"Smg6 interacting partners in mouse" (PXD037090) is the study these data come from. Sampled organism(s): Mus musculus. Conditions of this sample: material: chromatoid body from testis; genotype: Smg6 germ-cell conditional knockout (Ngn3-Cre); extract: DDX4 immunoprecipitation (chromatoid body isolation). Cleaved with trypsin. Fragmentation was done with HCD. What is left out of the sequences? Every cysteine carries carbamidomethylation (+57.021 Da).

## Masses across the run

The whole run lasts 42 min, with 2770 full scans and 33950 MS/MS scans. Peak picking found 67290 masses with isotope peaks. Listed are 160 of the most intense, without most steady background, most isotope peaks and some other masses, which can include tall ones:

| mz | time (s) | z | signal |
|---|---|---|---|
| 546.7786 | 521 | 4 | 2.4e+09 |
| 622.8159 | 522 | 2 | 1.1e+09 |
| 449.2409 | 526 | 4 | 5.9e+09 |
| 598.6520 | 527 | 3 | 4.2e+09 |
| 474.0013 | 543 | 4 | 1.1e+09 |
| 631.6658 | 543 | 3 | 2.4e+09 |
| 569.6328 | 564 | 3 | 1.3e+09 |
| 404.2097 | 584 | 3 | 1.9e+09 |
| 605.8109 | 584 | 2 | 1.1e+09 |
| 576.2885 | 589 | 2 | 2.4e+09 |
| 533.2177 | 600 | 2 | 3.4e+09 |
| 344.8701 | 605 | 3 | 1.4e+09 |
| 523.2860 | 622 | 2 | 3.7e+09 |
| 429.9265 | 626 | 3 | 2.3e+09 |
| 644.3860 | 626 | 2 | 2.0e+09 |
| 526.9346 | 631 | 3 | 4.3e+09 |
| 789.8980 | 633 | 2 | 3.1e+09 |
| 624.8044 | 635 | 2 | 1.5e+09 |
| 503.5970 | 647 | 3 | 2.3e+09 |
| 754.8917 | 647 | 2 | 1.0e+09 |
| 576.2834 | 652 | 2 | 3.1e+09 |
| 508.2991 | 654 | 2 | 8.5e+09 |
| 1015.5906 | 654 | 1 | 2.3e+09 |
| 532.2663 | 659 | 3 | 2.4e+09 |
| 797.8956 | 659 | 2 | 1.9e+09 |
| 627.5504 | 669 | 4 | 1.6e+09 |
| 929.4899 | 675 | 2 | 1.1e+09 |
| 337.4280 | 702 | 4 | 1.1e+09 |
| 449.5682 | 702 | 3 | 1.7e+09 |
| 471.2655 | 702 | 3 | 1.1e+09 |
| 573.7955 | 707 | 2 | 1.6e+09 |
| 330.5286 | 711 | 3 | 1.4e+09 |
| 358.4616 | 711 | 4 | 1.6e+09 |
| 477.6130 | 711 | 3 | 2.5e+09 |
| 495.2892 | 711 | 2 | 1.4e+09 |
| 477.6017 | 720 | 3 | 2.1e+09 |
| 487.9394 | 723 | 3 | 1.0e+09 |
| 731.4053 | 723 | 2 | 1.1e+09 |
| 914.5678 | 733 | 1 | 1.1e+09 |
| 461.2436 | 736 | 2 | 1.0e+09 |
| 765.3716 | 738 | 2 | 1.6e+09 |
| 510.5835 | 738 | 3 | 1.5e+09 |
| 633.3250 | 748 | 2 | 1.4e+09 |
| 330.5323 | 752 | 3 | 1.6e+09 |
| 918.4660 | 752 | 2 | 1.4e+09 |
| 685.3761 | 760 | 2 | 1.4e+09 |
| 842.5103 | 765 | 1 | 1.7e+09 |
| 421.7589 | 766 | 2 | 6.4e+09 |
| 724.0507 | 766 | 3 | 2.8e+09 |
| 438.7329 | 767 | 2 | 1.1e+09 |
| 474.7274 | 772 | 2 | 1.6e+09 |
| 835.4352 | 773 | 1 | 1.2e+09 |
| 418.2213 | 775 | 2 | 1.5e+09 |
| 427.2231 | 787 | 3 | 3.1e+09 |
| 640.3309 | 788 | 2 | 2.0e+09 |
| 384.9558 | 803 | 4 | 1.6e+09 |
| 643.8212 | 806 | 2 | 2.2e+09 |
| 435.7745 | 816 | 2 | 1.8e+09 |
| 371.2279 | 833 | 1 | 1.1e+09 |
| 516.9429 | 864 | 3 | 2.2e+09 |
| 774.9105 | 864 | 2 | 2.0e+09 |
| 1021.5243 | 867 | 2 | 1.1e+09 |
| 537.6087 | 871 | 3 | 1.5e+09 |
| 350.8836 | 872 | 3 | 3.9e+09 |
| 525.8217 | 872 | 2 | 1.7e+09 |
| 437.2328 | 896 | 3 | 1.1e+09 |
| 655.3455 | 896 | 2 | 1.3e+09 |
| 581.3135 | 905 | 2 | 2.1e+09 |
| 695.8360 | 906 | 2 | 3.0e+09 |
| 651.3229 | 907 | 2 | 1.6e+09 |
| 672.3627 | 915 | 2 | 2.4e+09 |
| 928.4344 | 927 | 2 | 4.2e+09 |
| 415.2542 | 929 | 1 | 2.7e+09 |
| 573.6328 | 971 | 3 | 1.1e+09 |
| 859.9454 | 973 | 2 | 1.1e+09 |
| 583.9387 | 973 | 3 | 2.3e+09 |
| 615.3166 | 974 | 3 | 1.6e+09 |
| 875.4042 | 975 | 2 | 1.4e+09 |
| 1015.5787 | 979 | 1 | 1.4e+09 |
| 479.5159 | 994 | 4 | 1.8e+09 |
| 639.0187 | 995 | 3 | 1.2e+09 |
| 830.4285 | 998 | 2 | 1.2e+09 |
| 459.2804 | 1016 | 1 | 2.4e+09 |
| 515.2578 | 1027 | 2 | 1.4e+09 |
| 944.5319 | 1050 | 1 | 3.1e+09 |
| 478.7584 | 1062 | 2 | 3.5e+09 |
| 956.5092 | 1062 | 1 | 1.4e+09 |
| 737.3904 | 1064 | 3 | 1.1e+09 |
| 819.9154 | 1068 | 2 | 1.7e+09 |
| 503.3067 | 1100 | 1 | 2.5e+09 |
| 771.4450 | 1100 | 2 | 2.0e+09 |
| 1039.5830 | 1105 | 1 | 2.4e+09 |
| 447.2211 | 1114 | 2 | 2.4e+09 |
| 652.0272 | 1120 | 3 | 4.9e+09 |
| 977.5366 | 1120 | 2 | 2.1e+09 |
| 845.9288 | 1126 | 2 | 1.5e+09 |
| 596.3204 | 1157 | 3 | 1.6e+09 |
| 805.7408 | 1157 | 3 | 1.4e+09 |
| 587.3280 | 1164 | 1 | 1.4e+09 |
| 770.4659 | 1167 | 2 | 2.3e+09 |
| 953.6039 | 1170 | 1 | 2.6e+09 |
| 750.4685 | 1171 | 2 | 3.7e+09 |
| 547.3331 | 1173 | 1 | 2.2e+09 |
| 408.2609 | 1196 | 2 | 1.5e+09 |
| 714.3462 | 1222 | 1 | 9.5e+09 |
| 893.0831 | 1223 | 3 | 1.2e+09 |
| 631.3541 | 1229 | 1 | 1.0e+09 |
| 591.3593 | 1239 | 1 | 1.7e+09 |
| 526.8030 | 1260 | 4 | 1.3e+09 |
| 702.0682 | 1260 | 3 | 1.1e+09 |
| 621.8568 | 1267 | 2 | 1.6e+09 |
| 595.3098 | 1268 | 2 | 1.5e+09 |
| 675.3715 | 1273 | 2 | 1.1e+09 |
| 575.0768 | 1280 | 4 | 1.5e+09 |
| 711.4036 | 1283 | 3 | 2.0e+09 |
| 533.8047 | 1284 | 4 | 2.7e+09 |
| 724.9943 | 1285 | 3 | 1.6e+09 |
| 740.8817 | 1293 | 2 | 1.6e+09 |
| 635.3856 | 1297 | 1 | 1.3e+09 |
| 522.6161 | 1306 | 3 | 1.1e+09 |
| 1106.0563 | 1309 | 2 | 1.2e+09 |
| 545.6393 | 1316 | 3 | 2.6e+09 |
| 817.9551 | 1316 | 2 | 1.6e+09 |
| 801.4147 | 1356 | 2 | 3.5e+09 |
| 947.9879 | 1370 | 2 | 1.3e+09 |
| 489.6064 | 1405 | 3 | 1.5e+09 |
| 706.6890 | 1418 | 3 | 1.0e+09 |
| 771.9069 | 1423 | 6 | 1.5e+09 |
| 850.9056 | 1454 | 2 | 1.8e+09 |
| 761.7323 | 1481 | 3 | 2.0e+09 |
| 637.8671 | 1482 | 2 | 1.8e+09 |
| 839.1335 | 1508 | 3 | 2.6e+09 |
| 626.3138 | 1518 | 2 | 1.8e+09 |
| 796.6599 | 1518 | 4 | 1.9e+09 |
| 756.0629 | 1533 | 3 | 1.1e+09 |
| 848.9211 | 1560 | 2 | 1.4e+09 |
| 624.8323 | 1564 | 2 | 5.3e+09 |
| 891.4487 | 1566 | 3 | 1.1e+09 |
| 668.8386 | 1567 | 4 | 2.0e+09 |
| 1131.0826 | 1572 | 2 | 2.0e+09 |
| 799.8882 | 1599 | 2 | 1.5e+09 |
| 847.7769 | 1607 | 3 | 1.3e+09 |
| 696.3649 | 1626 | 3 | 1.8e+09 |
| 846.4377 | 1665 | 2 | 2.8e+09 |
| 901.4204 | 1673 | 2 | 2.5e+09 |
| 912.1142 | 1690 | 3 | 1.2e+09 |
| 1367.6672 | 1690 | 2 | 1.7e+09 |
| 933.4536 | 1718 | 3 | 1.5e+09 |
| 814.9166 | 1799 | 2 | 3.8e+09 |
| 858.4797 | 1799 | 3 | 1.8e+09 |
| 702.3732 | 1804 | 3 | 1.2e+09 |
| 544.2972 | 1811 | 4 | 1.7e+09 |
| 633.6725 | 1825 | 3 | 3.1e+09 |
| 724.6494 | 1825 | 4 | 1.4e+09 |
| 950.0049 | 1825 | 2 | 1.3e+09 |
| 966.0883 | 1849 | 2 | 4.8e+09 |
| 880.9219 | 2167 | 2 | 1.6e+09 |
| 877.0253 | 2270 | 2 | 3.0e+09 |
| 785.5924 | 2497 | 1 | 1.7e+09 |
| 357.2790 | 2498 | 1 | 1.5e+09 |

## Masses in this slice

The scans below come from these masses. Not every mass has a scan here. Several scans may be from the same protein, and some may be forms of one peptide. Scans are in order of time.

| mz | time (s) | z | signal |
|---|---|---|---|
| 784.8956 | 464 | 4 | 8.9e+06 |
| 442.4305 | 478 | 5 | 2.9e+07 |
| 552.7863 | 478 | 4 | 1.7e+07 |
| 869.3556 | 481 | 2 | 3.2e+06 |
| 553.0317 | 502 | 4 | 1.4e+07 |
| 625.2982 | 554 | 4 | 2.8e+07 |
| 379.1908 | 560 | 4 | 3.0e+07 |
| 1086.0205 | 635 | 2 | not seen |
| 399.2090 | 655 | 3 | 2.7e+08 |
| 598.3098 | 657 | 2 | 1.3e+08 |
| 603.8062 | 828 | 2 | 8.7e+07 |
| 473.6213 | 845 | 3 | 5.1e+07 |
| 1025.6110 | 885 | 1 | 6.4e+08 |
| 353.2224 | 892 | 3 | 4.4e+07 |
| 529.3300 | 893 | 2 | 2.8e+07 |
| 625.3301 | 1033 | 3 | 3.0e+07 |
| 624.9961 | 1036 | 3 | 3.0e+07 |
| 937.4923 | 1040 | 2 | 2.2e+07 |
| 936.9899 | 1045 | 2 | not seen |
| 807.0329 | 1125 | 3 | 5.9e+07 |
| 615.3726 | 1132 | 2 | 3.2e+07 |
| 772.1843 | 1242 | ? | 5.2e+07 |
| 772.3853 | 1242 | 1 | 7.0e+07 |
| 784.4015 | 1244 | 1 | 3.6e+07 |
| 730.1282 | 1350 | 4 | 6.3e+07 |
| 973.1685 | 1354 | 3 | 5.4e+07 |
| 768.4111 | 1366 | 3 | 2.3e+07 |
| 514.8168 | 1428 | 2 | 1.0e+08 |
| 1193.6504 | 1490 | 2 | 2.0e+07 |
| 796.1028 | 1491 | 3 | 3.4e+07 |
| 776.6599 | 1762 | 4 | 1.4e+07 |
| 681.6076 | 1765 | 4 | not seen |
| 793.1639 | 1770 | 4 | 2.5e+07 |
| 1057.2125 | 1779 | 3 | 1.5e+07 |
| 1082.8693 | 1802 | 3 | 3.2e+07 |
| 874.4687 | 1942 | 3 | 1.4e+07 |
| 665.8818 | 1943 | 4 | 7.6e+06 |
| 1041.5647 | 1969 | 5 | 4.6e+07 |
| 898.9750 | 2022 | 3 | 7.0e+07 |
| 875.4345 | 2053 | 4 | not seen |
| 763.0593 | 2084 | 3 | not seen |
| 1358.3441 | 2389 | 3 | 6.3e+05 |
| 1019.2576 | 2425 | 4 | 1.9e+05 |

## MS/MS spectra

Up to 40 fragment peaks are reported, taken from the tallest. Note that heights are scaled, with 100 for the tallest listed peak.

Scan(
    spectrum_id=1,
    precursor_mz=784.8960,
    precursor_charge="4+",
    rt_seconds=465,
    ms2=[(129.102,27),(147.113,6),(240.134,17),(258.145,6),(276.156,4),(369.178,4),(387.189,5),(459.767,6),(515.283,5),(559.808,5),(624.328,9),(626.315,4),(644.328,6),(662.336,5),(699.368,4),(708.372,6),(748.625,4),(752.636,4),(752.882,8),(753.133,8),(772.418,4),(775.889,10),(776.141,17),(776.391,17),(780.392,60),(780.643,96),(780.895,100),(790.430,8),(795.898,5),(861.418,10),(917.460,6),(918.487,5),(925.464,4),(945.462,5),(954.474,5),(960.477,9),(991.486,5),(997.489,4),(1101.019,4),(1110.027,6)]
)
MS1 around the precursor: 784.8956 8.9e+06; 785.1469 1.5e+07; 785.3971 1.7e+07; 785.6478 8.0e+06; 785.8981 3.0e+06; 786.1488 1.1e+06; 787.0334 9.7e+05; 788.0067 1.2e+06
Interpretation: none found

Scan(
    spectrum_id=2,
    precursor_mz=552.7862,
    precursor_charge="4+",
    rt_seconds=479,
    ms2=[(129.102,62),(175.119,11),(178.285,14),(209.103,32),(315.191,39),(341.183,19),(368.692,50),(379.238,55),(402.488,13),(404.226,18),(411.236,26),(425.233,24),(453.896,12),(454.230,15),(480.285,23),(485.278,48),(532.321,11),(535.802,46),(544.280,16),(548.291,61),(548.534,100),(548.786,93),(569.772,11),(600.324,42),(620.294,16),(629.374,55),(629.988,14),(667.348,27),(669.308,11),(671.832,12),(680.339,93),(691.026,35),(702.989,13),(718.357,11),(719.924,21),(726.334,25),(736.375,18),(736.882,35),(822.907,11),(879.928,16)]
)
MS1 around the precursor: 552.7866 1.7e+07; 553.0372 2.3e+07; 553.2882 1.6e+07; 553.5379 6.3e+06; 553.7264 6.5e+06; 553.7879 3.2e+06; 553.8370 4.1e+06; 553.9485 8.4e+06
Interpretation: HALKNGDICETPDKPKGTAR - firm, 99%
Fragment ions: 175.119 = y1, 209.103 = b2, 315.191 = y6 2+, 341.183 = internal-PDK, 368.692 = b7 2+, 379.238 = y7 2+, 404.226 = y4, 425.233 = b8 2+, 453.896 = y12 3+, 454.230 = y12 3+ isotope, 485.278 = y9 2+, 532.321 = y5, 535.802 = y10 2+, 548.534 = prec-NH3 4+, 548.786 = prec-NH3 4+ isotope, 569.772 = b10 2+, 600.324 = y11 2+, 620.294 = b11 2+, 629.374 = y6, 667.348 = y18 3+, 671.832 = y12-NH3 2+, 680.339 = y12 2+, 691.026 = y19 3+, 726.334 = b13 2+, 736.375 = b7, 736.882 = y13 2+, 822.907 = y15 2+, 879.928 = y16 2+

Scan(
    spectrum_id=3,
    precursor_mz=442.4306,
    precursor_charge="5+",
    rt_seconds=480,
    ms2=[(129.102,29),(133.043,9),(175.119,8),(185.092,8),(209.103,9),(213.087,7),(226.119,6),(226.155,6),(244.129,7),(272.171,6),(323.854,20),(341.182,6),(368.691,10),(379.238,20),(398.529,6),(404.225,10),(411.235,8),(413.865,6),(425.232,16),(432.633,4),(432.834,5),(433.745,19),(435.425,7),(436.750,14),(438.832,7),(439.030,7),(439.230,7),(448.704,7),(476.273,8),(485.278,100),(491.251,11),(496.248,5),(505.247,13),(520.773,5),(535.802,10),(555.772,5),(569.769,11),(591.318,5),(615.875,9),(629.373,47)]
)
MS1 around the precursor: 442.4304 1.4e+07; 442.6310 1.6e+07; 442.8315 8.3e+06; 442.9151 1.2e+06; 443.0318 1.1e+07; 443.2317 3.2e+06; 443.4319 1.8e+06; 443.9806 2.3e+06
Same neutral mass as scan 2, at another charge and at about the same time. The peaks in common include that scan's b8 2+, b10 2+, y1, y4, y6, y7 2+, y9 2+ and y10 2+.
Interpretation: HALKNGDICETPDKPKGTAR - firm, 99%
Fragment ions: 133.043 = imm C(cam), 175.119 = y1, 185.092 = internal-PD-CO, 209.103 = b2, 213.087 = internal-PD, 226.155 = internal-KP, 244.129 = internal-DK, 323.854 = y9 3+, 341.182 = internal-PDK, 368.691 = b7 2+, 379.238 = y7 2+, 404.225 = y4, 413.865 = b11 3+, 425.232 = b8 2+, 436.750 = y8 2+, 438.832 = prec-H2O 5+, 439.030 = prec-H2O 5+ isotope, 439.230 = prec-H2O 5+ 2nd isotope, 476.273 = y9-H2O 2+, 485.278 = y9 2+, 505.247 = b9 2+, 535.802 = y10 2+, 569.769 = b10 2+, 591.318 = y11-H2O 2+, 629.373 = y6

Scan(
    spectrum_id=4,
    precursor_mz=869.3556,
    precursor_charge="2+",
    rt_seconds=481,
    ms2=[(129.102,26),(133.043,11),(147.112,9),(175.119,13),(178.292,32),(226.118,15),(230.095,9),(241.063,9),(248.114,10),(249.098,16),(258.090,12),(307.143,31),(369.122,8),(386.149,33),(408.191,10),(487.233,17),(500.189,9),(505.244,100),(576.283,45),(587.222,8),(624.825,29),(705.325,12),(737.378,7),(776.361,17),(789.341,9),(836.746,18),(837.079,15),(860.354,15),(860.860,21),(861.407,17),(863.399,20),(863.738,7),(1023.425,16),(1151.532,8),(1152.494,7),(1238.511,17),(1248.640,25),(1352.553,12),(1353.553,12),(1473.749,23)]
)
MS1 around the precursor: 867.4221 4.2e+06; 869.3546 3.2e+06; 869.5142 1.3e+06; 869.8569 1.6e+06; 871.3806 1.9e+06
Interpretation: CPQNSQCSAEAPTCK - firm, 99%
Fragment ions: 129.102 = y1-H2O, 133.043 = a1, 147.112 = y1, 226.118 = internal-PQ, 230.095 = a2, 258.090 = b2, 307.143 = y2, 369.122 = b3-NH3, 386.149 = b3, 408.191 = y3, 487.233 = y4-H2O, 500.189 = b4, 505.244 = y4, 576.283 = y5, 587.222 = b5, 705.325 = y6, 776.361 = y7, 789.341 = y14 2+, 860.354 = prec-H2O 2+, 860.860 = prec-H2O 2+ isotope, 863.399 = y8, 1023.425 = y9, 1238.511 = y11, 1352.553 = y12, 1353.553 = y12 isotope

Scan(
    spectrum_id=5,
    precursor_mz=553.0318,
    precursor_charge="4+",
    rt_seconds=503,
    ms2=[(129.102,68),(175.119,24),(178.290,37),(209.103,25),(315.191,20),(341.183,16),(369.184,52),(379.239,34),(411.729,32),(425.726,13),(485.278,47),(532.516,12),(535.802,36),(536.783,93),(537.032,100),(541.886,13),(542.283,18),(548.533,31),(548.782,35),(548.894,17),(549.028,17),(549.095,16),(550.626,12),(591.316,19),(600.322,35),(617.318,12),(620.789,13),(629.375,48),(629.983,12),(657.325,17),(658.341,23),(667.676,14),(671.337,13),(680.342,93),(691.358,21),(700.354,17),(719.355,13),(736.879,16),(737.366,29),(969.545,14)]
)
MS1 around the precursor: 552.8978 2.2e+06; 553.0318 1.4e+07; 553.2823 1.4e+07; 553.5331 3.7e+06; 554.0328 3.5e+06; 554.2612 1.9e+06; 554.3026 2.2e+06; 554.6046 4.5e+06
Compared with scan 3, the neutral mass is about 0.98 Da heavier. Shared peaks include that scan's b2, y1, y6, y7 2+, y9 2+ and y10 2+. Shifted by that mass, divided by the ion's charge: scan 3's b7 2+ to 369.184, b8 2+ to 425.726.
Interpretation: HALKN[Deamidated]GDICETPDKPKGTAR - good, 95%
Fragment ions: 175.119 = y1, 209.103 = b2, 315.191 = y6 2+, 341.183 = internal-PDK, 369.184 = b7 2+, 379.239 = y7 2+, 425.726 = b8 2+, 485.278 = y9 2+, 535.802 = y10 2+, 548.533 = prec-H2O 4+, 548.782 = prec-NH3 4+, 549.028 = prec-NH3 4+ isotope, 591.316 = y11-H2O 2+, 600.322 = y11 2+, 620.789 = b11 2+, 629.375 = y6, 629.983 = y17 3+, 667.676 = y18 3+, 671.337 = y12-H2O 2+, 680.342 = y12 2+, 691.358 = y19 3+, 719.355 = b7-H2O, 736.879 = y13 2+, 737.366 = b7, 969.545 = y9

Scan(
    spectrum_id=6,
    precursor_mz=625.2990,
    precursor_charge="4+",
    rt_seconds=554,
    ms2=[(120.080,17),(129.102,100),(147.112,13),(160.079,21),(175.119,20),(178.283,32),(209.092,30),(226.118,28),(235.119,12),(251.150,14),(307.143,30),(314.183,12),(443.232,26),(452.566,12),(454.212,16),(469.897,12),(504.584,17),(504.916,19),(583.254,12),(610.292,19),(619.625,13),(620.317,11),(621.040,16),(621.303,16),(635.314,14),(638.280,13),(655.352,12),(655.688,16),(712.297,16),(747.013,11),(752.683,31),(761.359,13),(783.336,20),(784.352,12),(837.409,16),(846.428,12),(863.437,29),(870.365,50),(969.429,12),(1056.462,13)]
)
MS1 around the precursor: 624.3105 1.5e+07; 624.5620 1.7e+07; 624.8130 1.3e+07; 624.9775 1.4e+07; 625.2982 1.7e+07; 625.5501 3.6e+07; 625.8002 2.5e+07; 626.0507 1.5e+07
Interpretation: NKAEGVKEHAGPHSSVSAEEFCK - firm, 99%
Fragment ions: 120.080 = imm F, 129.102 = y1-H2O, 147.112 = y1, 226.118 = b2-NH3, 307.143 = y2, 314.183 = b3, 452.566 = b13 3+, 454.212 = y3, 583.254 = y4, 621.040 = prec-NH3 4+, 712.297 = y5, 752.683 = y21 3+, 783.336 = y6, 870.365 = y7, 969.429 = y8, 1056.462 = y9

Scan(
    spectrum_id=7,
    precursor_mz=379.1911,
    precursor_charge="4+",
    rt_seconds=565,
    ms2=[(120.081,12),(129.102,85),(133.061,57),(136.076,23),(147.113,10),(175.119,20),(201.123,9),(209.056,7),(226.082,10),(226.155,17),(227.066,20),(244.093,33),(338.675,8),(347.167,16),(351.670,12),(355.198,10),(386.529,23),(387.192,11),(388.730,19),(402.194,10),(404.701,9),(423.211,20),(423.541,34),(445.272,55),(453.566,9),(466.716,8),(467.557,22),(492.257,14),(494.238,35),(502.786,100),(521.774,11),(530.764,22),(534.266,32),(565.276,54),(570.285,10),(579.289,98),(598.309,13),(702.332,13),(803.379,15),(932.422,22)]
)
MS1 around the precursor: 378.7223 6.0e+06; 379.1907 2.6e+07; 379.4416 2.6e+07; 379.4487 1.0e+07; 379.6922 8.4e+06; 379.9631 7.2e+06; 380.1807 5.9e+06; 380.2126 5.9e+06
Interpretation: IDQPKETHAFGRD - firm, 99%
Fragment ions: 120.081 = imm F, 201.123 = a2, 347.167 = y3, 351.670 = y6 2+, 355.198 = internal-PKE, 386.529 = y10 3+, 402.194 = y7 2+, 466.716 = y8 2+, 467.557 = y12 3+, 494.238 = y4, 530.764 = y9 2+, 565.276 = y5, 570.285 = y10-H2O 2+, 579.289 = y10 2+, 702.332 = y6, 803.379 = y7, 932.422 = y8

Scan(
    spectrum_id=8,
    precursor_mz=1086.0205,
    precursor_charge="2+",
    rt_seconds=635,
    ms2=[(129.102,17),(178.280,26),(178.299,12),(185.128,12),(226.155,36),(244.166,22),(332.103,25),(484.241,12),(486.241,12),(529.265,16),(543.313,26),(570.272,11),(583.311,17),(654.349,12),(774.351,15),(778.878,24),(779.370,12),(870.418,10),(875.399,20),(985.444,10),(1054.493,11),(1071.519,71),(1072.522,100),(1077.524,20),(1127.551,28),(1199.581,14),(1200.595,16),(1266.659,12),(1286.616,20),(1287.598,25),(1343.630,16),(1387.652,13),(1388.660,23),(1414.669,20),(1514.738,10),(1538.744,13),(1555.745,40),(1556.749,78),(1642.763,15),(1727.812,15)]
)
Interpretation: SSPKEEVASEPEEAASPTTPK - good, 90%
Fragment ions: 129.102 = y1-H2O, 226.155 = y2-H2O, 244.166 = y2, 529.265 = b5, 543.313 = y5, 1127.551 = y11, 1343.630 = y13, 1414.669 = y14
Probably mixed in: LAVCGNPATSQPVTSSNHSSR (2+), giving 185.128 = b2, 486.241 = y4, 774.351 = y7, 875.399 = y8, 1071.519 = y10, 1199.581 = y11, 1387.652 = y13, 1555.745 = y15

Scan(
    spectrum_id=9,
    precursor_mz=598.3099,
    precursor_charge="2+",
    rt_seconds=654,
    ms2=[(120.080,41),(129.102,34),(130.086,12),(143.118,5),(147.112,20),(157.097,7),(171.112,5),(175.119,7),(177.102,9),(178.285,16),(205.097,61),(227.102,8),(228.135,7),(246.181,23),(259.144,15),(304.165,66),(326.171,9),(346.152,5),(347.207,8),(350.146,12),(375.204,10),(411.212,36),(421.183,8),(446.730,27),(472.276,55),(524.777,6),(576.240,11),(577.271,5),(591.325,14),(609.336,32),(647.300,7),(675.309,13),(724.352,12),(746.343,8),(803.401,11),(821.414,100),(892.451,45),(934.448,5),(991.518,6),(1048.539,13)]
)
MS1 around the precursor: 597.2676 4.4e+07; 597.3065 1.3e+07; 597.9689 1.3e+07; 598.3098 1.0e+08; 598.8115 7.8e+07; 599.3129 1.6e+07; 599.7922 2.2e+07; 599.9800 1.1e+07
Interpretation: FGVAPDHPEVK - firm, 99%
Fragment ions: 120.080 = imm F, 129.102 = y1-H2O, 130.086 = y1-NH3, 143.118 = internal-VA-CO, 147.112 = y1, 157.097 = internal-GV, 171.112 = internal-VA, 177.102 = a2, 205.097 = b2, 227.102 = internal-PE, 228.135 = internal-GVA, 246.181 = y2, 304.165 = b3, 326.171 = internal-PEV, 347.207 = a4, 350.146 = internal-PDH, 375.204 = b4, 411.212 = y7 2+, 421.183 = internal-APDH, 446.730 = y8 2+, 472.276 = y4, 524.777 = y10 2+, 576.240 = internal-PDHPE, 591.325 = y5-H2O, 609.336 = y5, 675.309 = internal-PDHPEV, 803.401 = y7-H2O, 821.414 = y7, 892.451 = y8, 991.518 = y9, 1048.539 = y10

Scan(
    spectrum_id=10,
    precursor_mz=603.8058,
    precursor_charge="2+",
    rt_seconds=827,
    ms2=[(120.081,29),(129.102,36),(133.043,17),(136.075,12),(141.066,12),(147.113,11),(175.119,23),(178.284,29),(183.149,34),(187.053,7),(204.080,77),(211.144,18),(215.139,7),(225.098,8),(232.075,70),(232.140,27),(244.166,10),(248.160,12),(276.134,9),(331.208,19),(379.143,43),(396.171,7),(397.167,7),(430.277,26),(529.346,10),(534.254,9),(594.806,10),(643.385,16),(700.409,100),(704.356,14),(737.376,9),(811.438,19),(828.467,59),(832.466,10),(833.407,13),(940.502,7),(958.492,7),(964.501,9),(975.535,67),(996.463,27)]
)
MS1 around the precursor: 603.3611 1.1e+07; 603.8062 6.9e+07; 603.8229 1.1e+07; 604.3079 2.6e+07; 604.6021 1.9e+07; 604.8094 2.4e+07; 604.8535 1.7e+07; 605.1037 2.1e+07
Interpretation: CAFQGNVVVGR - firm, 99%
Fragment ions: 120.081 = imm F, 133.043 = a1, 175.119 = y1, 204.080 = a2, 232.075 = b2, 232.140 = y2, 276.134 = internal-FQ, 331.208 = y3, 379.143 = b3, 430.277 = y4, 529.346 = y5, 594.806 = prec-H2O 2+, 643.385 = y6, 700.409 = y7, 811.438 = y8-NH3, 828.467 = y8, 975.535 = y9

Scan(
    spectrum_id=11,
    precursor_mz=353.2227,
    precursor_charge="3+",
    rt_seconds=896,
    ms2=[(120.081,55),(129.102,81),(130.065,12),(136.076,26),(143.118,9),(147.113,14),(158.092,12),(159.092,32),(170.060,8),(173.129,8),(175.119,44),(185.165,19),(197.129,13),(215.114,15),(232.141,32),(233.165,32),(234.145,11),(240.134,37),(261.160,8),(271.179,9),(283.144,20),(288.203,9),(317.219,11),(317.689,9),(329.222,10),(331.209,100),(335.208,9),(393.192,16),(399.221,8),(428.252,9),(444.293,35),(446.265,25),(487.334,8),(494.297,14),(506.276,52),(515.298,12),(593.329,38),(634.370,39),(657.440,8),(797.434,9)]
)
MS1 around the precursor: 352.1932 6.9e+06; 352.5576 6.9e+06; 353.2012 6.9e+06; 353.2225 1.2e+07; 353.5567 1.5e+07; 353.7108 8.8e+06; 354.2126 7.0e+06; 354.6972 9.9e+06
Interpretation: VKTVWIVGR - firm, 98%
Fragment ions: 158.092 = y1-NH3, 159.092 = imm W, 175.119 = y1, 215.114 = y2-NH3, 232.141 = y2, 329.222 = b3, 331.209 = y3, 444.293 = y4, 515.298 = internal-KTVW

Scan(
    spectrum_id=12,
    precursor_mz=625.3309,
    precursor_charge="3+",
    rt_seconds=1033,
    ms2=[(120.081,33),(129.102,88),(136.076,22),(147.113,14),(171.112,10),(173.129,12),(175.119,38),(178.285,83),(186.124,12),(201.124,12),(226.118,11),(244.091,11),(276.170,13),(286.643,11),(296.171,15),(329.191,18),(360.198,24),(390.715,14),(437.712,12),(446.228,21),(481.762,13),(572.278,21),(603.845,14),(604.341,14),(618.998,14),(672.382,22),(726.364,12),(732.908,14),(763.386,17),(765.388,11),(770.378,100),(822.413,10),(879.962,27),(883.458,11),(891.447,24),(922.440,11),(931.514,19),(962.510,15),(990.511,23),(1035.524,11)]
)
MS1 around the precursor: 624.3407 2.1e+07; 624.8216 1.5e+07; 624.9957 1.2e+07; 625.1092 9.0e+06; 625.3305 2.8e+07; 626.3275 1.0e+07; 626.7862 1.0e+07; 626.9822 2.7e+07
Interpretation: FFRSPQQVLPTPDGQR with an M+1 precursor - good, 90%
Fragment ions: 120.081 = imm F, 175.119 = y1, 286.643 = y5 2+, 360.198 = y3, 437.712 = b7-NH3 2+, 446.228 = b7 2+, 572.278 = y5, 763.386 = b6, 770.378 = y7, 883.458 = y8, 891.447 = b7, 990.511 = b8

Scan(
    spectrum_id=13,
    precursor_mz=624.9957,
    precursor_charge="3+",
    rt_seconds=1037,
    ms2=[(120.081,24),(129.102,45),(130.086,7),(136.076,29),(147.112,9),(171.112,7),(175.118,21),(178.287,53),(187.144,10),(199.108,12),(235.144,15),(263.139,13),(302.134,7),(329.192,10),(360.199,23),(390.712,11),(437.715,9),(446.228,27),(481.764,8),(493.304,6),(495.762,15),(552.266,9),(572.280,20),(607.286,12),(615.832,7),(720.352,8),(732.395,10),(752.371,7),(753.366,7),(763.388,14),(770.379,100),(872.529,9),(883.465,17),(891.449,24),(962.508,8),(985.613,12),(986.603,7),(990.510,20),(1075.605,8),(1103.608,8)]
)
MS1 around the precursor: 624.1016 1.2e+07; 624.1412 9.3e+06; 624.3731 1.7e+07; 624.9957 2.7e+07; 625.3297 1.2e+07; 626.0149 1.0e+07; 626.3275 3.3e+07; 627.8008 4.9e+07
Interpretation: FFRSPQQVLPTPDGQR - good, 90%
Fragment ions: 120.081 = imm F, 171.112 = internal-PT-CO, 175.118 = y1, 199.108 = internal-PT, 360.199 = y3, 437.715 = b7-NH3 2+, 446.228 = b7 2+, 495.762 = b8 2+, 572.280 = y5, 752.371 = y7-H2O, 763.388 = b6, 770.379 = y7, 883.465 = y8, 891.449 = b7, 990.510 = b8, 1075.605 = a9, 1103.608 = b9

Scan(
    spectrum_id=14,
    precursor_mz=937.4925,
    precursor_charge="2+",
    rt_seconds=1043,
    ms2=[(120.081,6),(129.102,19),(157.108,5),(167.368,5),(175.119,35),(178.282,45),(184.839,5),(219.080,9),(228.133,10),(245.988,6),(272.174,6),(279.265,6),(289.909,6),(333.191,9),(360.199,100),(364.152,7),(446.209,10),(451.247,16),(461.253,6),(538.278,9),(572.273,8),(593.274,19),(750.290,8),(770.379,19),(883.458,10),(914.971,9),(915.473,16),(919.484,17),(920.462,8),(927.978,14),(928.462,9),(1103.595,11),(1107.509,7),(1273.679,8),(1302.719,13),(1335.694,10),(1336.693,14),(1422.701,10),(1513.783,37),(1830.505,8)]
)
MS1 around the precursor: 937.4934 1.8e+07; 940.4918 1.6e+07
Interpretation: FFRSPQQVLPTPDGQR with an M+1 precursor - good, 90%
Fragment ions: 120.081 = imm F, 157.108 = y1-H2O, 175.119 = y1, 228.133 = internal-QV, 360.199 = y3, 451.247 = b3, 538.278 = b4, 572.273 = y5, 770.379 = y7, 883.458 = y8, 927.978 = prec-H2O 2+, 928.462 = prec-NH3 2+, 1103.595 = b9, 1335.694 = y12, 1336.693 = y12 isotope, 1513.783 = b13

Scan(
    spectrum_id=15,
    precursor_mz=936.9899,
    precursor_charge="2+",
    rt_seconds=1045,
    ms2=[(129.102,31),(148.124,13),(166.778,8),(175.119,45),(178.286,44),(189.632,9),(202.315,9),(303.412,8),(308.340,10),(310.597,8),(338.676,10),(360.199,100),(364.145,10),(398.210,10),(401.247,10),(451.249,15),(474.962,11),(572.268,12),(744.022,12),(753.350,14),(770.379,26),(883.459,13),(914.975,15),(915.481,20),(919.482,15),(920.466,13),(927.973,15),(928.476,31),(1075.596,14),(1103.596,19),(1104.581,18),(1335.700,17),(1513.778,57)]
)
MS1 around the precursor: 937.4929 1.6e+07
The same neutral mass as scan 13, at another charge and at about the same time. The peaks in common include that scan's b9, y1, y3, y7 and y8.
Interpretation: FFRSPQQVLPTPDGQR - good, 90%
Fragment ions: 175.119 = y1, 360.199 = y3, 451.249 = b3, 753.350 = y7-NH3, 770.379 = y7, 883.459 = y8, 928.476 = prec-NH3 2+, 1075.596 = a9, 1103.596 = b9, 1335.700 = y12, 1513.778 = b13

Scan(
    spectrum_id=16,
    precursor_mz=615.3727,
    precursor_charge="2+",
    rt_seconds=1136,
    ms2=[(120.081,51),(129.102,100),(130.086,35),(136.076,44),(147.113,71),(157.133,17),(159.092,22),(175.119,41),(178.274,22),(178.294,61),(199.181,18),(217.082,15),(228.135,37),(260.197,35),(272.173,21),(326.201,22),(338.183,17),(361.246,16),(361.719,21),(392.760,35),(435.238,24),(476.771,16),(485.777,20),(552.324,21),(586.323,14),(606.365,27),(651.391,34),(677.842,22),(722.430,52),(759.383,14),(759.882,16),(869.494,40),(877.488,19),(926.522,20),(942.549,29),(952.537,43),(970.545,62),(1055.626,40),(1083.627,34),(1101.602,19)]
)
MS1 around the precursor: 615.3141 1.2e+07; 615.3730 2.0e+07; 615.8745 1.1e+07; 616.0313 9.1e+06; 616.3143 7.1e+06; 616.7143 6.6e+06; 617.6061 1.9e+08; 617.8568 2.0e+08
Interpretation: RGPLQVAFTIK - firm, 99%
Fragment ions: 120.081 = imm F, 129.102 = y1-H2O, 130.086 = y1-NH3, 147.113 = y1, 228.135 = internal-QV, 260.197 = y2, 326.201 = b6 2+, 361.246 = y3, 361.719 = b7 2+, 476.771 = b9-H2O 2+, 485.777 = b9 2+, 552.324 = b5, 606.365 = prec-H2O 2+, 651.391 = b6, 722.430 = b7, 869.494 = b8, 942.549 = a9, 952.537 = b9-H2O, 970.545 = b9, 1055.626 = y10-H2O, 1083.627 = b10

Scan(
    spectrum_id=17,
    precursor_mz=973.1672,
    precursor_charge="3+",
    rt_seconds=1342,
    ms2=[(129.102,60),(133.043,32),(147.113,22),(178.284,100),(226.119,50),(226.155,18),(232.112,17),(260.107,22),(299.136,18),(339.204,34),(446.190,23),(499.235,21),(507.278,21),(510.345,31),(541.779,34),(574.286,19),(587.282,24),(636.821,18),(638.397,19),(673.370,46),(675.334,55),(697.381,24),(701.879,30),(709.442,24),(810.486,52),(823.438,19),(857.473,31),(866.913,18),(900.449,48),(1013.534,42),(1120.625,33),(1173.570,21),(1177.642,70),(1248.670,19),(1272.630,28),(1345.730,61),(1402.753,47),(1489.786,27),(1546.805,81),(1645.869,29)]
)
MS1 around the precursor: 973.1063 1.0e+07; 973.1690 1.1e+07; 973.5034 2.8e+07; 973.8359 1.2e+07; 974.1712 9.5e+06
Interpretation: STQEKTPQICVVGSGPAGFYTAQHLLK - firm, 99%
Fragment ions: 129.102 = y1-H2O, 133.043 = imm C(cam), 147.113 = y1, 226.119 = internal-PQ, 232.112 = internal-CV-CO, 260.107 = internal-CV, 299.136 = b3-H2O, 339.204 = internal-PQI, 446.190 = b4, 499.235 = internal-PQIC, 510.345 = y4, 574.286 = b5, 587.282 = b10 2+, 636.821 = b11 2+, 638.397 = y5, 673.370 = y12 2+, 675.334 = b6, 701.879 = y13 2+, 709.442 = y6, 810.486 = y7, 823.438 = y16 2+, 900.449 = b8, 1013.534 = b9, 1120.625 = y9, 1173.570 = b10, 1177.642 = y10, 1248.670 = y11, 1272.630 = b11, 1345.730 = y12, 1402.753 = y13, 1489.786 = y14, 1546.805 = y15, 1645.869 = y16

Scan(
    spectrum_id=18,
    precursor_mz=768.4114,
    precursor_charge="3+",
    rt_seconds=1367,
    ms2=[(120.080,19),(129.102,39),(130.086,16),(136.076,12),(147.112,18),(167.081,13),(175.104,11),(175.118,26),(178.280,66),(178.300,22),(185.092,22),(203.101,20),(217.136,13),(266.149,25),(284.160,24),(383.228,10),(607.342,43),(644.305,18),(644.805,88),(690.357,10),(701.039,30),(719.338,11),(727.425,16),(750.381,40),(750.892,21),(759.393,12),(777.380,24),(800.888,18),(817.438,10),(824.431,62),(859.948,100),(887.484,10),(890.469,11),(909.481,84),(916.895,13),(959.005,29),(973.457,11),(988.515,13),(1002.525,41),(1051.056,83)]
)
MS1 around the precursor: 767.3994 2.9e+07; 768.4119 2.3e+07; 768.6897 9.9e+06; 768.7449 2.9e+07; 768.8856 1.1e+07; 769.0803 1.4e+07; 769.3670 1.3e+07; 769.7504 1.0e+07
Interpretation: TTPSVVAFTADGERLVGMPAKR - good, 90%
Fragment ions: 120.080 = imm F, 175.104 = a2, 175.118 = y1, 185.092 = b2-H2O, 203.101 = b2, 266.149 = internal-PSV-H2O, 284.160 = internal-PSV, 383.228 = internal-PSVV, 607.342 = y11 2+, 701.039 = y20 3+, 750.892 = y14 2+, 824.431 = y15 2+, 859.948 = y16 2+, 909.481 = y17 2+, 959.005 = y18 2+, 1002.525 = y19 2+, 1051.056 = y20 2+

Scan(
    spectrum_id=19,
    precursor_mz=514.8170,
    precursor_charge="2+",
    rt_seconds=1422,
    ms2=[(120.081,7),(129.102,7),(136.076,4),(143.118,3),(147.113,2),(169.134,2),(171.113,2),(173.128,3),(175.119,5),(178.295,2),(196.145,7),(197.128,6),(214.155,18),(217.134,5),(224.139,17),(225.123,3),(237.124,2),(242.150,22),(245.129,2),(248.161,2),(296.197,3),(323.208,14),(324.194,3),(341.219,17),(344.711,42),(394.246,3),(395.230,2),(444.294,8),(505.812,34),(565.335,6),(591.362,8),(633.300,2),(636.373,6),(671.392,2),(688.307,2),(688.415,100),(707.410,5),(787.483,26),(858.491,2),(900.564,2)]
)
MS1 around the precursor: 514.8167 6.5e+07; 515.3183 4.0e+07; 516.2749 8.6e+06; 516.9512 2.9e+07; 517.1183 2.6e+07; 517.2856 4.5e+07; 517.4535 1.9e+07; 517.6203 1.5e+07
Interpretation: QLVPFGLVR - firm, 99%
Fragment ions: 120.081 = imm F, 143.118 = internal-GL-CO, 169.134 = internal-VP-CO, 171.113 = internal-GL, 175.119 = y1, 197.128 = internal-VP, 214.155 = a2, 217.134 = internal-PF-CO, 224.139 = b2-H2O, 225.123 = b2-NH3, 242.150 = b2, 245.129 = internal-PF, 323.208 = b3-H2O, 324.194 = b3-NH3, 341.219 = b3, 344.711 = y6 2+, 394.246 = y7 2+, 444.294 = y4, 505.812 = prec-H2O 2+, 591.362 = y5, 671.392 = y6-NH3, 688.415 = y6, 787.483 = y7, 900.564 = y8

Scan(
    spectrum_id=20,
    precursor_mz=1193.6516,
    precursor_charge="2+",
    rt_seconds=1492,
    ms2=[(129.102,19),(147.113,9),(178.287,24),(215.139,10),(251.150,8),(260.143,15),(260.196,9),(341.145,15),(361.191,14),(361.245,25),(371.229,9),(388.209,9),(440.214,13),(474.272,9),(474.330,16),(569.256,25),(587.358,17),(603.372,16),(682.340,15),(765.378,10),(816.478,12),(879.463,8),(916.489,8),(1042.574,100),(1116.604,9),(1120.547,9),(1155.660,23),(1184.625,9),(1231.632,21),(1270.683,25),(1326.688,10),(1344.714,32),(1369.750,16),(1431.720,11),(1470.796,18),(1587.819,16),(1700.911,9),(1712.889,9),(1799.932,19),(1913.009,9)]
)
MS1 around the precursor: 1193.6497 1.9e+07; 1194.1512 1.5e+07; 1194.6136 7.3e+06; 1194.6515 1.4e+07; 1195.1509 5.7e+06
Interpretation: MKTILSNQTVDIPENVEITLK - firm, 99%
Fragment ions: 129.102 = y1-H2O, 147.113 = y1, 215.139 = internal-TI, 260.143 = b2, 260.196 = y2, 341.145 = internal-PEN, 361.191 = b3, 361.245 = y3, 440.214 = internal-PENV, 474.272 = b4, 474.330 = y4, 569.256 = internal-PENVE, 587.358 = b5, 603.372 = y5, 682.340 = internal-PENVEI, 816.478 = y7, 916.489 = b8, 1042.574 = y9, 1116.604 = b10, 1155.660 = y10, 1184.625 = prec-H2O 2+, 1231.632 = b11, 1270.683 = y11, 1326.688 = b12-H2O, 1344.714 = b12, 1369.750 = y12, 1470.796 = y13, 1712.889 = y15, 1799.932 = y16, 1913.009 = y17

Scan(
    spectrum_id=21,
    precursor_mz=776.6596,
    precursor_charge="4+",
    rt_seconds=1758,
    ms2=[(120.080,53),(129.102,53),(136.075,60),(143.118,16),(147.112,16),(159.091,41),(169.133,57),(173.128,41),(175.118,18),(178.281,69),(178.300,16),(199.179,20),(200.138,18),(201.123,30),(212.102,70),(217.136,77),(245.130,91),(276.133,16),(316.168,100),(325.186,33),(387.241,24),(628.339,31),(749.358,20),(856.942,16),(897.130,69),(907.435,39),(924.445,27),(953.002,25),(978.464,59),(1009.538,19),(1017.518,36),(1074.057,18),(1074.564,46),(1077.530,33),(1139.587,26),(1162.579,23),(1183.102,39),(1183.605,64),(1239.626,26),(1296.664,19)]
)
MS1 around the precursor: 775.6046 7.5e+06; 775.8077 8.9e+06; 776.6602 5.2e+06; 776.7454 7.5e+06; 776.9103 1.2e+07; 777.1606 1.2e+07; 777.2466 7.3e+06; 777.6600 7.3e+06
Interpretation: LMAVPNLSMLETVDSVKLADKVNSSWQK - good, 90%
Fragment ions: 129.102 = y1-H2O, 147.112 = y1, 159.091 = imm W, 173.128 = internal-LS-CO, 201.123 = internal-LS, 212.102 = internal-PN, 217.136 = a2, 245.130 = b2, 316.168 = b3, 325.186 = internal-PNL, 749.358 = y6, 897.130 = y24 3+, 953.002 = y17 2+, 1017.518 = y18 2+, 1074.057 = y19 2+, 1074.564 = y19 2+ isotope, 1139.587 = y20 2+, 1162.579 = y10, 1183.102 = y21 2+, 1183.605 = y21 2+ isotope, 1296.664 = y23 2+

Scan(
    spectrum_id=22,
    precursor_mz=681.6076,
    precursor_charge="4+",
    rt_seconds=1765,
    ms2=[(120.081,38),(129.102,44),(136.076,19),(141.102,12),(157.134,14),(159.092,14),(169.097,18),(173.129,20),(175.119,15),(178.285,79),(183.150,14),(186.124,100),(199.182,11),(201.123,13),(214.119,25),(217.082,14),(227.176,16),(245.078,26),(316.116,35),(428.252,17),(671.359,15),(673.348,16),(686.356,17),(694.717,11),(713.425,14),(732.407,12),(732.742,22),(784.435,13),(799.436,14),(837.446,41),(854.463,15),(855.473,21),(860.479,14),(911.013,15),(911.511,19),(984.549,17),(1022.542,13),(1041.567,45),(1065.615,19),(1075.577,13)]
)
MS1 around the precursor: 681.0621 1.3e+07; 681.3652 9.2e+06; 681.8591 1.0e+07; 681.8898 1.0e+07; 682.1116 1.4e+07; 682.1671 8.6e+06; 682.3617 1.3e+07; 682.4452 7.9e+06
Interpretation: NVDEAINFINDREKPLALYVFSR - firm, 99%
Fragment ions: 120.081 = imm F, 136.076 = imm Y, 175.119 = y1, 186.124 = a2, 214.119 = b2, 217.082 = internal-DE-CO, 245.078 = internal-DE, 316.116 = internal-DEA, 671.359 = y5, 694.717 = y17 3+, 732.407 = y18 3+, 732.742 = y18 3+ isotope, 784.435 = y6, 837.446 = y21 3+, 854.463 = y14 2+, 855.473 = y7, 911.013 = y15 2+, 911.511 = y15 2+ isotope, 984.549 = y16 2+, 1041.567 = y17 2+, 1065.615 = y9

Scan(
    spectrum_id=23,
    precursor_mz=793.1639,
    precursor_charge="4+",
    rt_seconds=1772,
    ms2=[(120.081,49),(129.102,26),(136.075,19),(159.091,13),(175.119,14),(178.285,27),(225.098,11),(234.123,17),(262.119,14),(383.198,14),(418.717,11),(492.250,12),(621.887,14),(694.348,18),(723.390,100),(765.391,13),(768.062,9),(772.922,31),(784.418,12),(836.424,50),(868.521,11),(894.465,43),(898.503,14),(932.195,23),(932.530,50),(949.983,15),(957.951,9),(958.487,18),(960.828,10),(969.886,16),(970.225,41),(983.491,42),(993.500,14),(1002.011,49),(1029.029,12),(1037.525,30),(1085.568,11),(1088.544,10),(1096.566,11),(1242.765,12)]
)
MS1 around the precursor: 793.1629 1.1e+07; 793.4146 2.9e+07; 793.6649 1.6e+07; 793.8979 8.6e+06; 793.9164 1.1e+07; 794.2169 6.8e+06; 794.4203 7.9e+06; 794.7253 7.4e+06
Interpretation: SHIENIAAFLASQNEVPATPLEELTYRR - good, 90%
Fragment ions: 120.081 = imm F, 136.075 = imm Y, 175.119 = y1, 225.098 = b2, 383.198 = b7 2+, 418.717 = b8 2+, 492.250 = b9 2+, 694.348 = b6, 723.390 = y12 2+, 765.391 = b7, 772.922 = y13 2+, 836.424 = b8, 894.465 = y15 2+, 949.983 = y16-NH3 2+, 958.487 = y16 2+, 983.491 = b9, 993.500 = y17-NH3 2+, 1002.011 = y17 2+, 1029.029 = y18-NH3 2+, 1037.525 = y18 2+, 1085.568 = y19-NH3 2+, 1096.566 = b10

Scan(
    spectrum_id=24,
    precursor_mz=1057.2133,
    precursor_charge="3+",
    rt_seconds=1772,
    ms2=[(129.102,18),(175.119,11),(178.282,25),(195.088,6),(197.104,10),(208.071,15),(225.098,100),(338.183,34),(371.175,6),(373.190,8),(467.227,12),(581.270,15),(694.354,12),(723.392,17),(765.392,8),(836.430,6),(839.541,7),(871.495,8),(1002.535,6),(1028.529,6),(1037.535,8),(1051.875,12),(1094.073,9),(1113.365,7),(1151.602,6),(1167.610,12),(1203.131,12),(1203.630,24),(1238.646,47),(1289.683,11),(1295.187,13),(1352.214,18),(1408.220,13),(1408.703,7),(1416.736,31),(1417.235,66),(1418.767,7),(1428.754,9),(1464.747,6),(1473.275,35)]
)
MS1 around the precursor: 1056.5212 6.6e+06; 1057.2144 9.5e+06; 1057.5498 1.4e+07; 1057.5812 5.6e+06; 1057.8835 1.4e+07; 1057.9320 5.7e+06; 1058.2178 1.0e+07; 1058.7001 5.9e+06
The same neutral mass as scan 23, at another charge and at about the same time. Shared peaks include that scan's b2, b6, b7, b8, y1, y12 2+ and y18 2+.
Interpretation: SHIENIAAFLASQNEVPATPLEELTYRR - good, 90%
Fragment ions: 175.119 = y1, 197.104 = a2, 225.098 = b2, 338.183 = b3, 467.227 = b4, 581.270 = b5, 694.354 = b6, 723.392 = y12 2+, 765.392 = b7, 836.430 = b8, 1028.529 = y18-H2O 2+, 1037.535 = y18 2+, 1094.073 = y19 2+, 1167.610 = b11, 1203.131 = y21 2+, 1203.630 = y21 2+ isotope, 1238.646 = y22 2+, 1295.187 = y23 2+, 1352.214 = y24 2+, 1408.220 = y25-NH3 2+, 1416.736 = y25 2+, 1417.235 = y25 2+ isotope, 1428.754 = y12-NH3, 1464.747 = y26-NH3 2+, 1473.275 = y26 2+

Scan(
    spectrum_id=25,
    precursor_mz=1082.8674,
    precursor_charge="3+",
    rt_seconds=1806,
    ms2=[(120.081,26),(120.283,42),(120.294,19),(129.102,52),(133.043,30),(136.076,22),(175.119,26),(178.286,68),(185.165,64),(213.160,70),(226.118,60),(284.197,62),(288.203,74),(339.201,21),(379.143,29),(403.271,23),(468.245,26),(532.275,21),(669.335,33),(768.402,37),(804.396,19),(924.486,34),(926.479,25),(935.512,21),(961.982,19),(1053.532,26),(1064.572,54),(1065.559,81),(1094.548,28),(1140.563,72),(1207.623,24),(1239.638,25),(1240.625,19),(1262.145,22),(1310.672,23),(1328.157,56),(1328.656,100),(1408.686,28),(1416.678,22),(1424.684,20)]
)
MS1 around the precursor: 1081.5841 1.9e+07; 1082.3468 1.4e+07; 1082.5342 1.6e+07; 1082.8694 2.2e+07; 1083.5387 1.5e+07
Interpretation: LVAFCPFSSSQVALENANAVSEGVVHEDLR with an M+1 precursor - good, 85%
Fragment ions: 120.081 = imm F, 133.043 = imm C(cam), 175.119 = y1, 185.165 = a2, 213.160 = b2, 284.197 = b3, 288.203 = y2, 379.143 = internal-AFC, 532.275 = y4, 669.335 = y5, 768.402 = y6, 924.486 = y8, 961.982 = y18 2+, 1053.532 = y9, 1140.563 = y10, 1239.638 = y11, 1310.672 = y12, 1328.157 = y25 2+, 1328.656 = y25 2+ isotope

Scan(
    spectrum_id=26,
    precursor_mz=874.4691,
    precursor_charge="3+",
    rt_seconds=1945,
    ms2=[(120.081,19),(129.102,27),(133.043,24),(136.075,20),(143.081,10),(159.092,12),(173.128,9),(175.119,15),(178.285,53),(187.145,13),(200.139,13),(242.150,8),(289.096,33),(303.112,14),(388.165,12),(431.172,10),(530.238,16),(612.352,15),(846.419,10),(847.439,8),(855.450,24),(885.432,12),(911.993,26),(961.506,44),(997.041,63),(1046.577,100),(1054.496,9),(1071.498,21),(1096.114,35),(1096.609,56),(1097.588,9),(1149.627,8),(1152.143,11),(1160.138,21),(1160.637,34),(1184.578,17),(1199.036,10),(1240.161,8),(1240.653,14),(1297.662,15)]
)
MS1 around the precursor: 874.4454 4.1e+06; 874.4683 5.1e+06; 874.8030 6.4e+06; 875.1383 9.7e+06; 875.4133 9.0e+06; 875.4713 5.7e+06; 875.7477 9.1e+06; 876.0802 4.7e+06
Interpretation: AACQVVAVLLEEDRLAAGPSWIPR - good, 90%
Fragment ions: 133.043 = imm C(cam), 143.081 = b2, 159.092 = imm W, 175.119 = y1, 289.096 = internal-CQ, 303.112 = b3, 388.165 = internal-CQV, 431.172 = b4, 530.238 = b5, 612.352 = y11 2+, 855.450 = y15 2+, 911.993 = y16 2+, 997.041 = y18 2+, 1046.577 = y19 2+, 1096.114 = y20 2+, 1096.609 = y20 2+ isotope, 1160.138 = y21 2+, 1160.637 = y21 2+ isotope, 1240.161 = y22 2+, 1240.653 = y22 2+ isotope

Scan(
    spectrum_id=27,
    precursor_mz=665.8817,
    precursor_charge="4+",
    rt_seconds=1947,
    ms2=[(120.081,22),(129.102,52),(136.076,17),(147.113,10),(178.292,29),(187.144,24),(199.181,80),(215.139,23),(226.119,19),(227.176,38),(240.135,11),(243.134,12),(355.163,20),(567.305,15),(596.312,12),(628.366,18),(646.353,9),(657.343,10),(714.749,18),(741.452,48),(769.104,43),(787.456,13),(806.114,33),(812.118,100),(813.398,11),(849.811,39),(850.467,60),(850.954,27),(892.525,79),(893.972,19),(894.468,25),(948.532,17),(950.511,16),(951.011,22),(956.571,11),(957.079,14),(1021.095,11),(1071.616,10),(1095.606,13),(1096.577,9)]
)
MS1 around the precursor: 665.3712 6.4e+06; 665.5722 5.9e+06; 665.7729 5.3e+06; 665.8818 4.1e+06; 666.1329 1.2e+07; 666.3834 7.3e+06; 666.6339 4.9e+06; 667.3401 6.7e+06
Interpretation: LLEYTEKPLYQNLRDILLQGLK - good, 90%
Fragment ions: 129.102 = y1-H2O, 136.076 = imm Y, 147.113 = y1, 199.181 = a2, 215.139 = internal-LE-CO, 227.176 = b2, 243.134 = internal-LE, 714.749 = y18 3+, 769.104 = y19 3+, 787.456 = y13 2+, 812.118 = y20 3+, 849.811 = y21 3+, 892.525 = y15 2+, 956.571 = y16 2+, 957.079 = y16 2+ isotope, 1021.095 = y17 2+, 1071.616 = y18 2+

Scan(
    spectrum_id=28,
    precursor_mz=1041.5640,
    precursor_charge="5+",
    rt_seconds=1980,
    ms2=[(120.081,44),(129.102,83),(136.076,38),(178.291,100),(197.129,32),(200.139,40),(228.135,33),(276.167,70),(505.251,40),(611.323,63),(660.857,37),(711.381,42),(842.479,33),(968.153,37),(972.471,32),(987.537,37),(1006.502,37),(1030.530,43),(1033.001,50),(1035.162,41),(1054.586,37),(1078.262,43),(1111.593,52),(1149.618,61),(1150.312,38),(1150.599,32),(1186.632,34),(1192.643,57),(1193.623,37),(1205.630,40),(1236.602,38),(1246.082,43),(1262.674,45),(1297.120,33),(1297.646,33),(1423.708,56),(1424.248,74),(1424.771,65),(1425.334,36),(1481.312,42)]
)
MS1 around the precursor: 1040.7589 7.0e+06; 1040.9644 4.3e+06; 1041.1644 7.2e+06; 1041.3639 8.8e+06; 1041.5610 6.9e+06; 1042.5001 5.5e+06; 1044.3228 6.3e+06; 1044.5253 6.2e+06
Interpretation: no reliable match

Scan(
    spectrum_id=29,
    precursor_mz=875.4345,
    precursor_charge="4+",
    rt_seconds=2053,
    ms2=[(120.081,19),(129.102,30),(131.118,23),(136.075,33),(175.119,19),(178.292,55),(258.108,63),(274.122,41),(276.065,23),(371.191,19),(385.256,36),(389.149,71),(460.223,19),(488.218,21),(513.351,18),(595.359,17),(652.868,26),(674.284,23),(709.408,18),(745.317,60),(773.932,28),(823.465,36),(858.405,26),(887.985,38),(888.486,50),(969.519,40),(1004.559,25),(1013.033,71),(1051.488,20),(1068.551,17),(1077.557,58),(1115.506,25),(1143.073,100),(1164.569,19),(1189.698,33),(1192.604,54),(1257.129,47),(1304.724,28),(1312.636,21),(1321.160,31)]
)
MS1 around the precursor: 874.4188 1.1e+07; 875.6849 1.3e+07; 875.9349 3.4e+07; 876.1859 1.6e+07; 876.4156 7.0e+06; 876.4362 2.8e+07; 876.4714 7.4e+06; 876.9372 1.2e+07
Interpretation: LCDVGEAIQEVMESYEVEIDGKTYQVKPIR - firm, 99%
Fragment ions: 136.075 = imm Y, 175.119 = y1, 258.108 = internal-QE, 274.122 = b2, 276.065 = internal-CD, 371.191 = internal-IQE, 385.256 = y3, 389.149 = b3, 460.223 = a4, 488.218 = b4, 513.351 = y4, 595.359 = y10 2+, 652.868 = y11 2+, 674.284 = b6, 709.408 = y12 2+, 745.317 = b7, 773.932 = y13 2+, 823.465 = y14 2+, 858.405 = b8, 887.985 = y15 2+, 888.486 = y15 2+ isotope, 969.519 = y16 2+, 1013.033 = y17 2+, 1068.551 = y18-H2O 2+, 1077.557 = y18 2+, 1115.506 = b10, 1143.073 = y19 2+, 1189.698 = y10, 1192.604 = y20 2+, 1257.129 = y21 2+, 1304.724 = y11, 1312.636 = y22-NH3 2+, 1321.160 = y22 2+

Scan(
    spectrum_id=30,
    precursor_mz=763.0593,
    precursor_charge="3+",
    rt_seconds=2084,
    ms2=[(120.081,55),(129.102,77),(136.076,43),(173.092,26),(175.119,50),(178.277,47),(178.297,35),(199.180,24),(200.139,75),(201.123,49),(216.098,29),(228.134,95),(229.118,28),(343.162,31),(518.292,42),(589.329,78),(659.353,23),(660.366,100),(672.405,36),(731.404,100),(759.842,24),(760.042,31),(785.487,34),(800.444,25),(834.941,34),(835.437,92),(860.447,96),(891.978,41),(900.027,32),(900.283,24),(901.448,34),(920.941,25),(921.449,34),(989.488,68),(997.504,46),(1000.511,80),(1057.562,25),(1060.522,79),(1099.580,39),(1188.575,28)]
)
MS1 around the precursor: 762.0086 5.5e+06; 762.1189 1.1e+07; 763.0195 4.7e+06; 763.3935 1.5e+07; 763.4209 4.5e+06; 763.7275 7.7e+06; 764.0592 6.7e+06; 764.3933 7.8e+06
Interpretation: NLDVMKEAVVQAEEAAAEITR - firm, 99%
Fragment ions: 175.119 = y1, 200.139 = a2, 201.123 = internal-LD-CO, 228.134 = b2, 229.118 = internal-LD, 343.162 = b3, 518.292 = y4, 589.329 = y5, 660.366 = y6, 731.404 = y7, 860.447 = y8, 901.448 = b8, 989.488 = y9, 997.504 = b19-H2O 2+, 1000.511 = b9, 1060.522 = y10, 1099.580 = b10, 1188.575 = y11

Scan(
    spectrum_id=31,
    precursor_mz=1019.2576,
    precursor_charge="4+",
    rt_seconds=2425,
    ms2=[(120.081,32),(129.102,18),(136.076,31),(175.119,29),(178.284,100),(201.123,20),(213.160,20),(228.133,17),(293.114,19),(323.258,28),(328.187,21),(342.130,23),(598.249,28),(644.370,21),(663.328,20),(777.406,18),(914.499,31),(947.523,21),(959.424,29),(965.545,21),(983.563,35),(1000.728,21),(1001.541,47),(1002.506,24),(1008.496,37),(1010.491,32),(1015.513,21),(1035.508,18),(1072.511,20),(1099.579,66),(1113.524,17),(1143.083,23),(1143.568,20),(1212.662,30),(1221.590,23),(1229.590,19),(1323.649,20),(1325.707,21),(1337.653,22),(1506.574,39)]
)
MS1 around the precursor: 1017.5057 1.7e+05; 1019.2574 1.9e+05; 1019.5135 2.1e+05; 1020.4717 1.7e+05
Interpretation: AFVGWYNGLPENQELAPDLSCDTAVILGQGNVALDVAR with an M+1 precursor - tentative, 55%
Fragment ions: 120.081 = imm F, 136.076 = imm Y, 175.119 = y1, 328.187 = internal-LDV, 644.370 = y6, 914.499 = y9, 1008.496 = b9, 1099.579 = y11, 1212.662 = y12

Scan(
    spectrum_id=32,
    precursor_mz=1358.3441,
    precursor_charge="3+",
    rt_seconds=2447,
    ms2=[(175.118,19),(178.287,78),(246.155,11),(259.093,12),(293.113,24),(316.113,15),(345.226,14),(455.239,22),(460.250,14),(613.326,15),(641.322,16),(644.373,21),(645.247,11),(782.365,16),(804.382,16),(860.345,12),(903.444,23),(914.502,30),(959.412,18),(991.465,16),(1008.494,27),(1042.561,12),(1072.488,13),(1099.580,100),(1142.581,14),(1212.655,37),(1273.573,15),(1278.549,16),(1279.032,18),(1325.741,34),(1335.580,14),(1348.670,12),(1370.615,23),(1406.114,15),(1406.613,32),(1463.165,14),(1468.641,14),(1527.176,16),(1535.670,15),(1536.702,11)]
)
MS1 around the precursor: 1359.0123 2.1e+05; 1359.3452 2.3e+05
Interpretation: AFVGWYNGLPENQELAPDLSCDTAVILGQGNVALDVAR - good, 90%
Fragment ions: 175.118 = y1, 246.155 = y2, 345.226 = y3, 460.250 = y4, 644.373 = y6, 914.502 = y9, 991.465 = b9-NH3, 1008.494 = b9, 1042.561 = y10, 1099.580 = y11, 1142.581 = y22 2+, 1212.655 = y12, 1325.741 = y13

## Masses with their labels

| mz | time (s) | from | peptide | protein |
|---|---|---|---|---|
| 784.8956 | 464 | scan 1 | unlabelled | - |
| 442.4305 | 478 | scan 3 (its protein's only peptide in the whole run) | HALKNGDICETPDKPKGTAR | Smn1 (rests on one peptide) |
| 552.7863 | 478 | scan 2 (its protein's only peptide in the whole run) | HALKNGDICETPDKPKGTAR | Smn1 (rests on one peptide) |
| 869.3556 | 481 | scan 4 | CPQNSQCSAEAPTCK | Stab1 |
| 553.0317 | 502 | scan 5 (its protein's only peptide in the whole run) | HALKN[Deamidated]GDICETPDKPKGTAR | Smn1 (rests on one peptide) |
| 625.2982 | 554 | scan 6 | NKAEGVKEHAGPHSSVSAEEFCK | Setx |
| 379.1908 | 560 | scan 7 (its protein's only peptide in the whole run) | IDQPKETHAFGRD | Ester hydrolase C11orf54 homolog (Q91V76) (rests on one peptide) |
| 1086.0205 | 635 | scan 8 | SSPKEEVASEPEEAASPTTPK | Nop56 |
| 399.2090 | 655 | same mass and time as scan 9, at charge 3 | FGVAPDHPEVK | Fdxr |
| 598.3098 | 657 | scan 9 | FGVAPDHPEVK | Fdxr |
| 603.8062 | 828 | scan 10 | CAFQGNVVVGR | Fdxr |
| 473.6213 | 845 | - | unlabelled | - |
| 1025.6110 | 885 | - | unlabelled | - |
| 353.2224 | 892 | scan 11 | VKTVWIVGR | Fdxr |
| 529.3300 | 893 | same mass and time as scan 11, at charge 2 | VKTVWIVGR | Fdxr |
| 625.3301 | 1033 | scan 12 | FFRSPQQVLPTPDGQR with an M+1 precursor | Fdxr |
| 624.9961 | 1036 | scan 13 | FFRSPQQVLPTPDGQR | Fdxr |
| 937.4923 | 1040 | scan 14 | FFRSPQQVLPTPDGQR with an M+1 precursor | Fdxr |
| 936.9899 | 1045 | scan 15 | FFRSPQQVLPTPDGQR | Fdxr |
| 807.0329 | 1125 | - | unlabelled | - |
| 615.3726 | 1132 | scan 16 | RGPLQVAFTIK | Fdxr |
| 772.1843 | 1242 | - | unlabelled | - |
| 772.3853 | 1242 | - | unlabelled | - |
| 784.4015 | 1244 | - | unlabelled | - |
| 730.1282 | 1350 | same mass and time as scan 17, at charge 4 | STQEKTPQICVVGSGPAGFYTAQHLLK | Fdxr |
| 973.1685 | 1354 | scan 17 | STQEKTPQICVVGSGPAGFYTAQHLLK | Fdxr |
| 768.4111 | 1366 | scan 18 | TTPSVVAFTADGERLVGMPAKR | Hspa9 |
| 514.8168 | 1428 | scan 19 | QLVPFGLVR | Fdxr |
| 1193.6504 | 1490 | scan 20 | MKTILSNQTVDIPENVEITLK | Rpl9 |
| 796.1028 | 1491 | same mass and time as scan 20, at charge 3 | MKTILSNQTVDIPENVEITLK | Rpl9 |
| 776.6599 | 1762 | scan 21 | LMAVPNLSMLETVDSVKLADKVNSSWQK | Plpbp |
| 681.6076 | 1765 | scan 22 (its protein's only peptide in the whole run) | NVDEAINFINDREKPLALYVFSR | Aldh3a2 (rests on one peptide) |
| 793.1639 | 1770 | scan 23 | SHIENIAAFLASQNEVPATPLEELTYRR | Pwwp3a |
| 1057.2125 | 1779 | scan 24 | SHIENIAAFLASQNEVPATPLEELTYRR | Pwwp3a |
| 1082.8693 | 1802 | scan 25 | LVAFCPFSSSQVALENANAVSEGVVHEDLR with an M+1 precursor | Nop56 |
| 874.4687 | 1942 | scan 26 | AACQVVAVLLEEDRLAAGPSWIPR | Dync2i1 |
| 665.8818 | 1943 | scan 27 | LLEYTEKPLYQNLRDILLQGLK | Vrk1 |
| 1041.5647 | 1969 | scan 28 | unlabelled | - |
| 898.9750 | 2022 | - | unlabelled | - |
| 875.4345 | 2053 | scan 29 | LCDVGEAIQEVMESYEVEIDGKTYQVKPIR | Metap2 |
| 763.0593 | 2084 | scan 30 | NLDVMKEAVVQAEEAAAEITR | Nop56 |
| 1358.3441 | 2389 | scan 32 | AFVGWYNGLPENQELAPDLSCDTAVILGQGNVALDVAR | Fdxr |
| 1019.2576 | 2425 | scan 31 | AFVGWYNGLPENQELAPDLSCDTAVILGQGNVALDVAR with an M+1 precursor (uncertain) | Fdxr, if the peptide is right |

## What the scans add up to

- Scans 8, 25 and 30: 3 peptides of Nucleolar protein 56 (Nop56, Q9D6Z1). These scans cover residues 48-77, 417-437 and 528-548 of its 580 residues.
- Scans 9, 10, 11, 12, 13, 14, 15, 16, 17, 19 and 32: 8 peptides of NADPH:adrenodoxin oxidoreductase, mitochondrial (Fdxr, Q61578). These scans cover residues 35-61, 74-93, 108-118, 159-196, 223-242 and 310-325 of its 494 residues. Scan 31 may belong here too.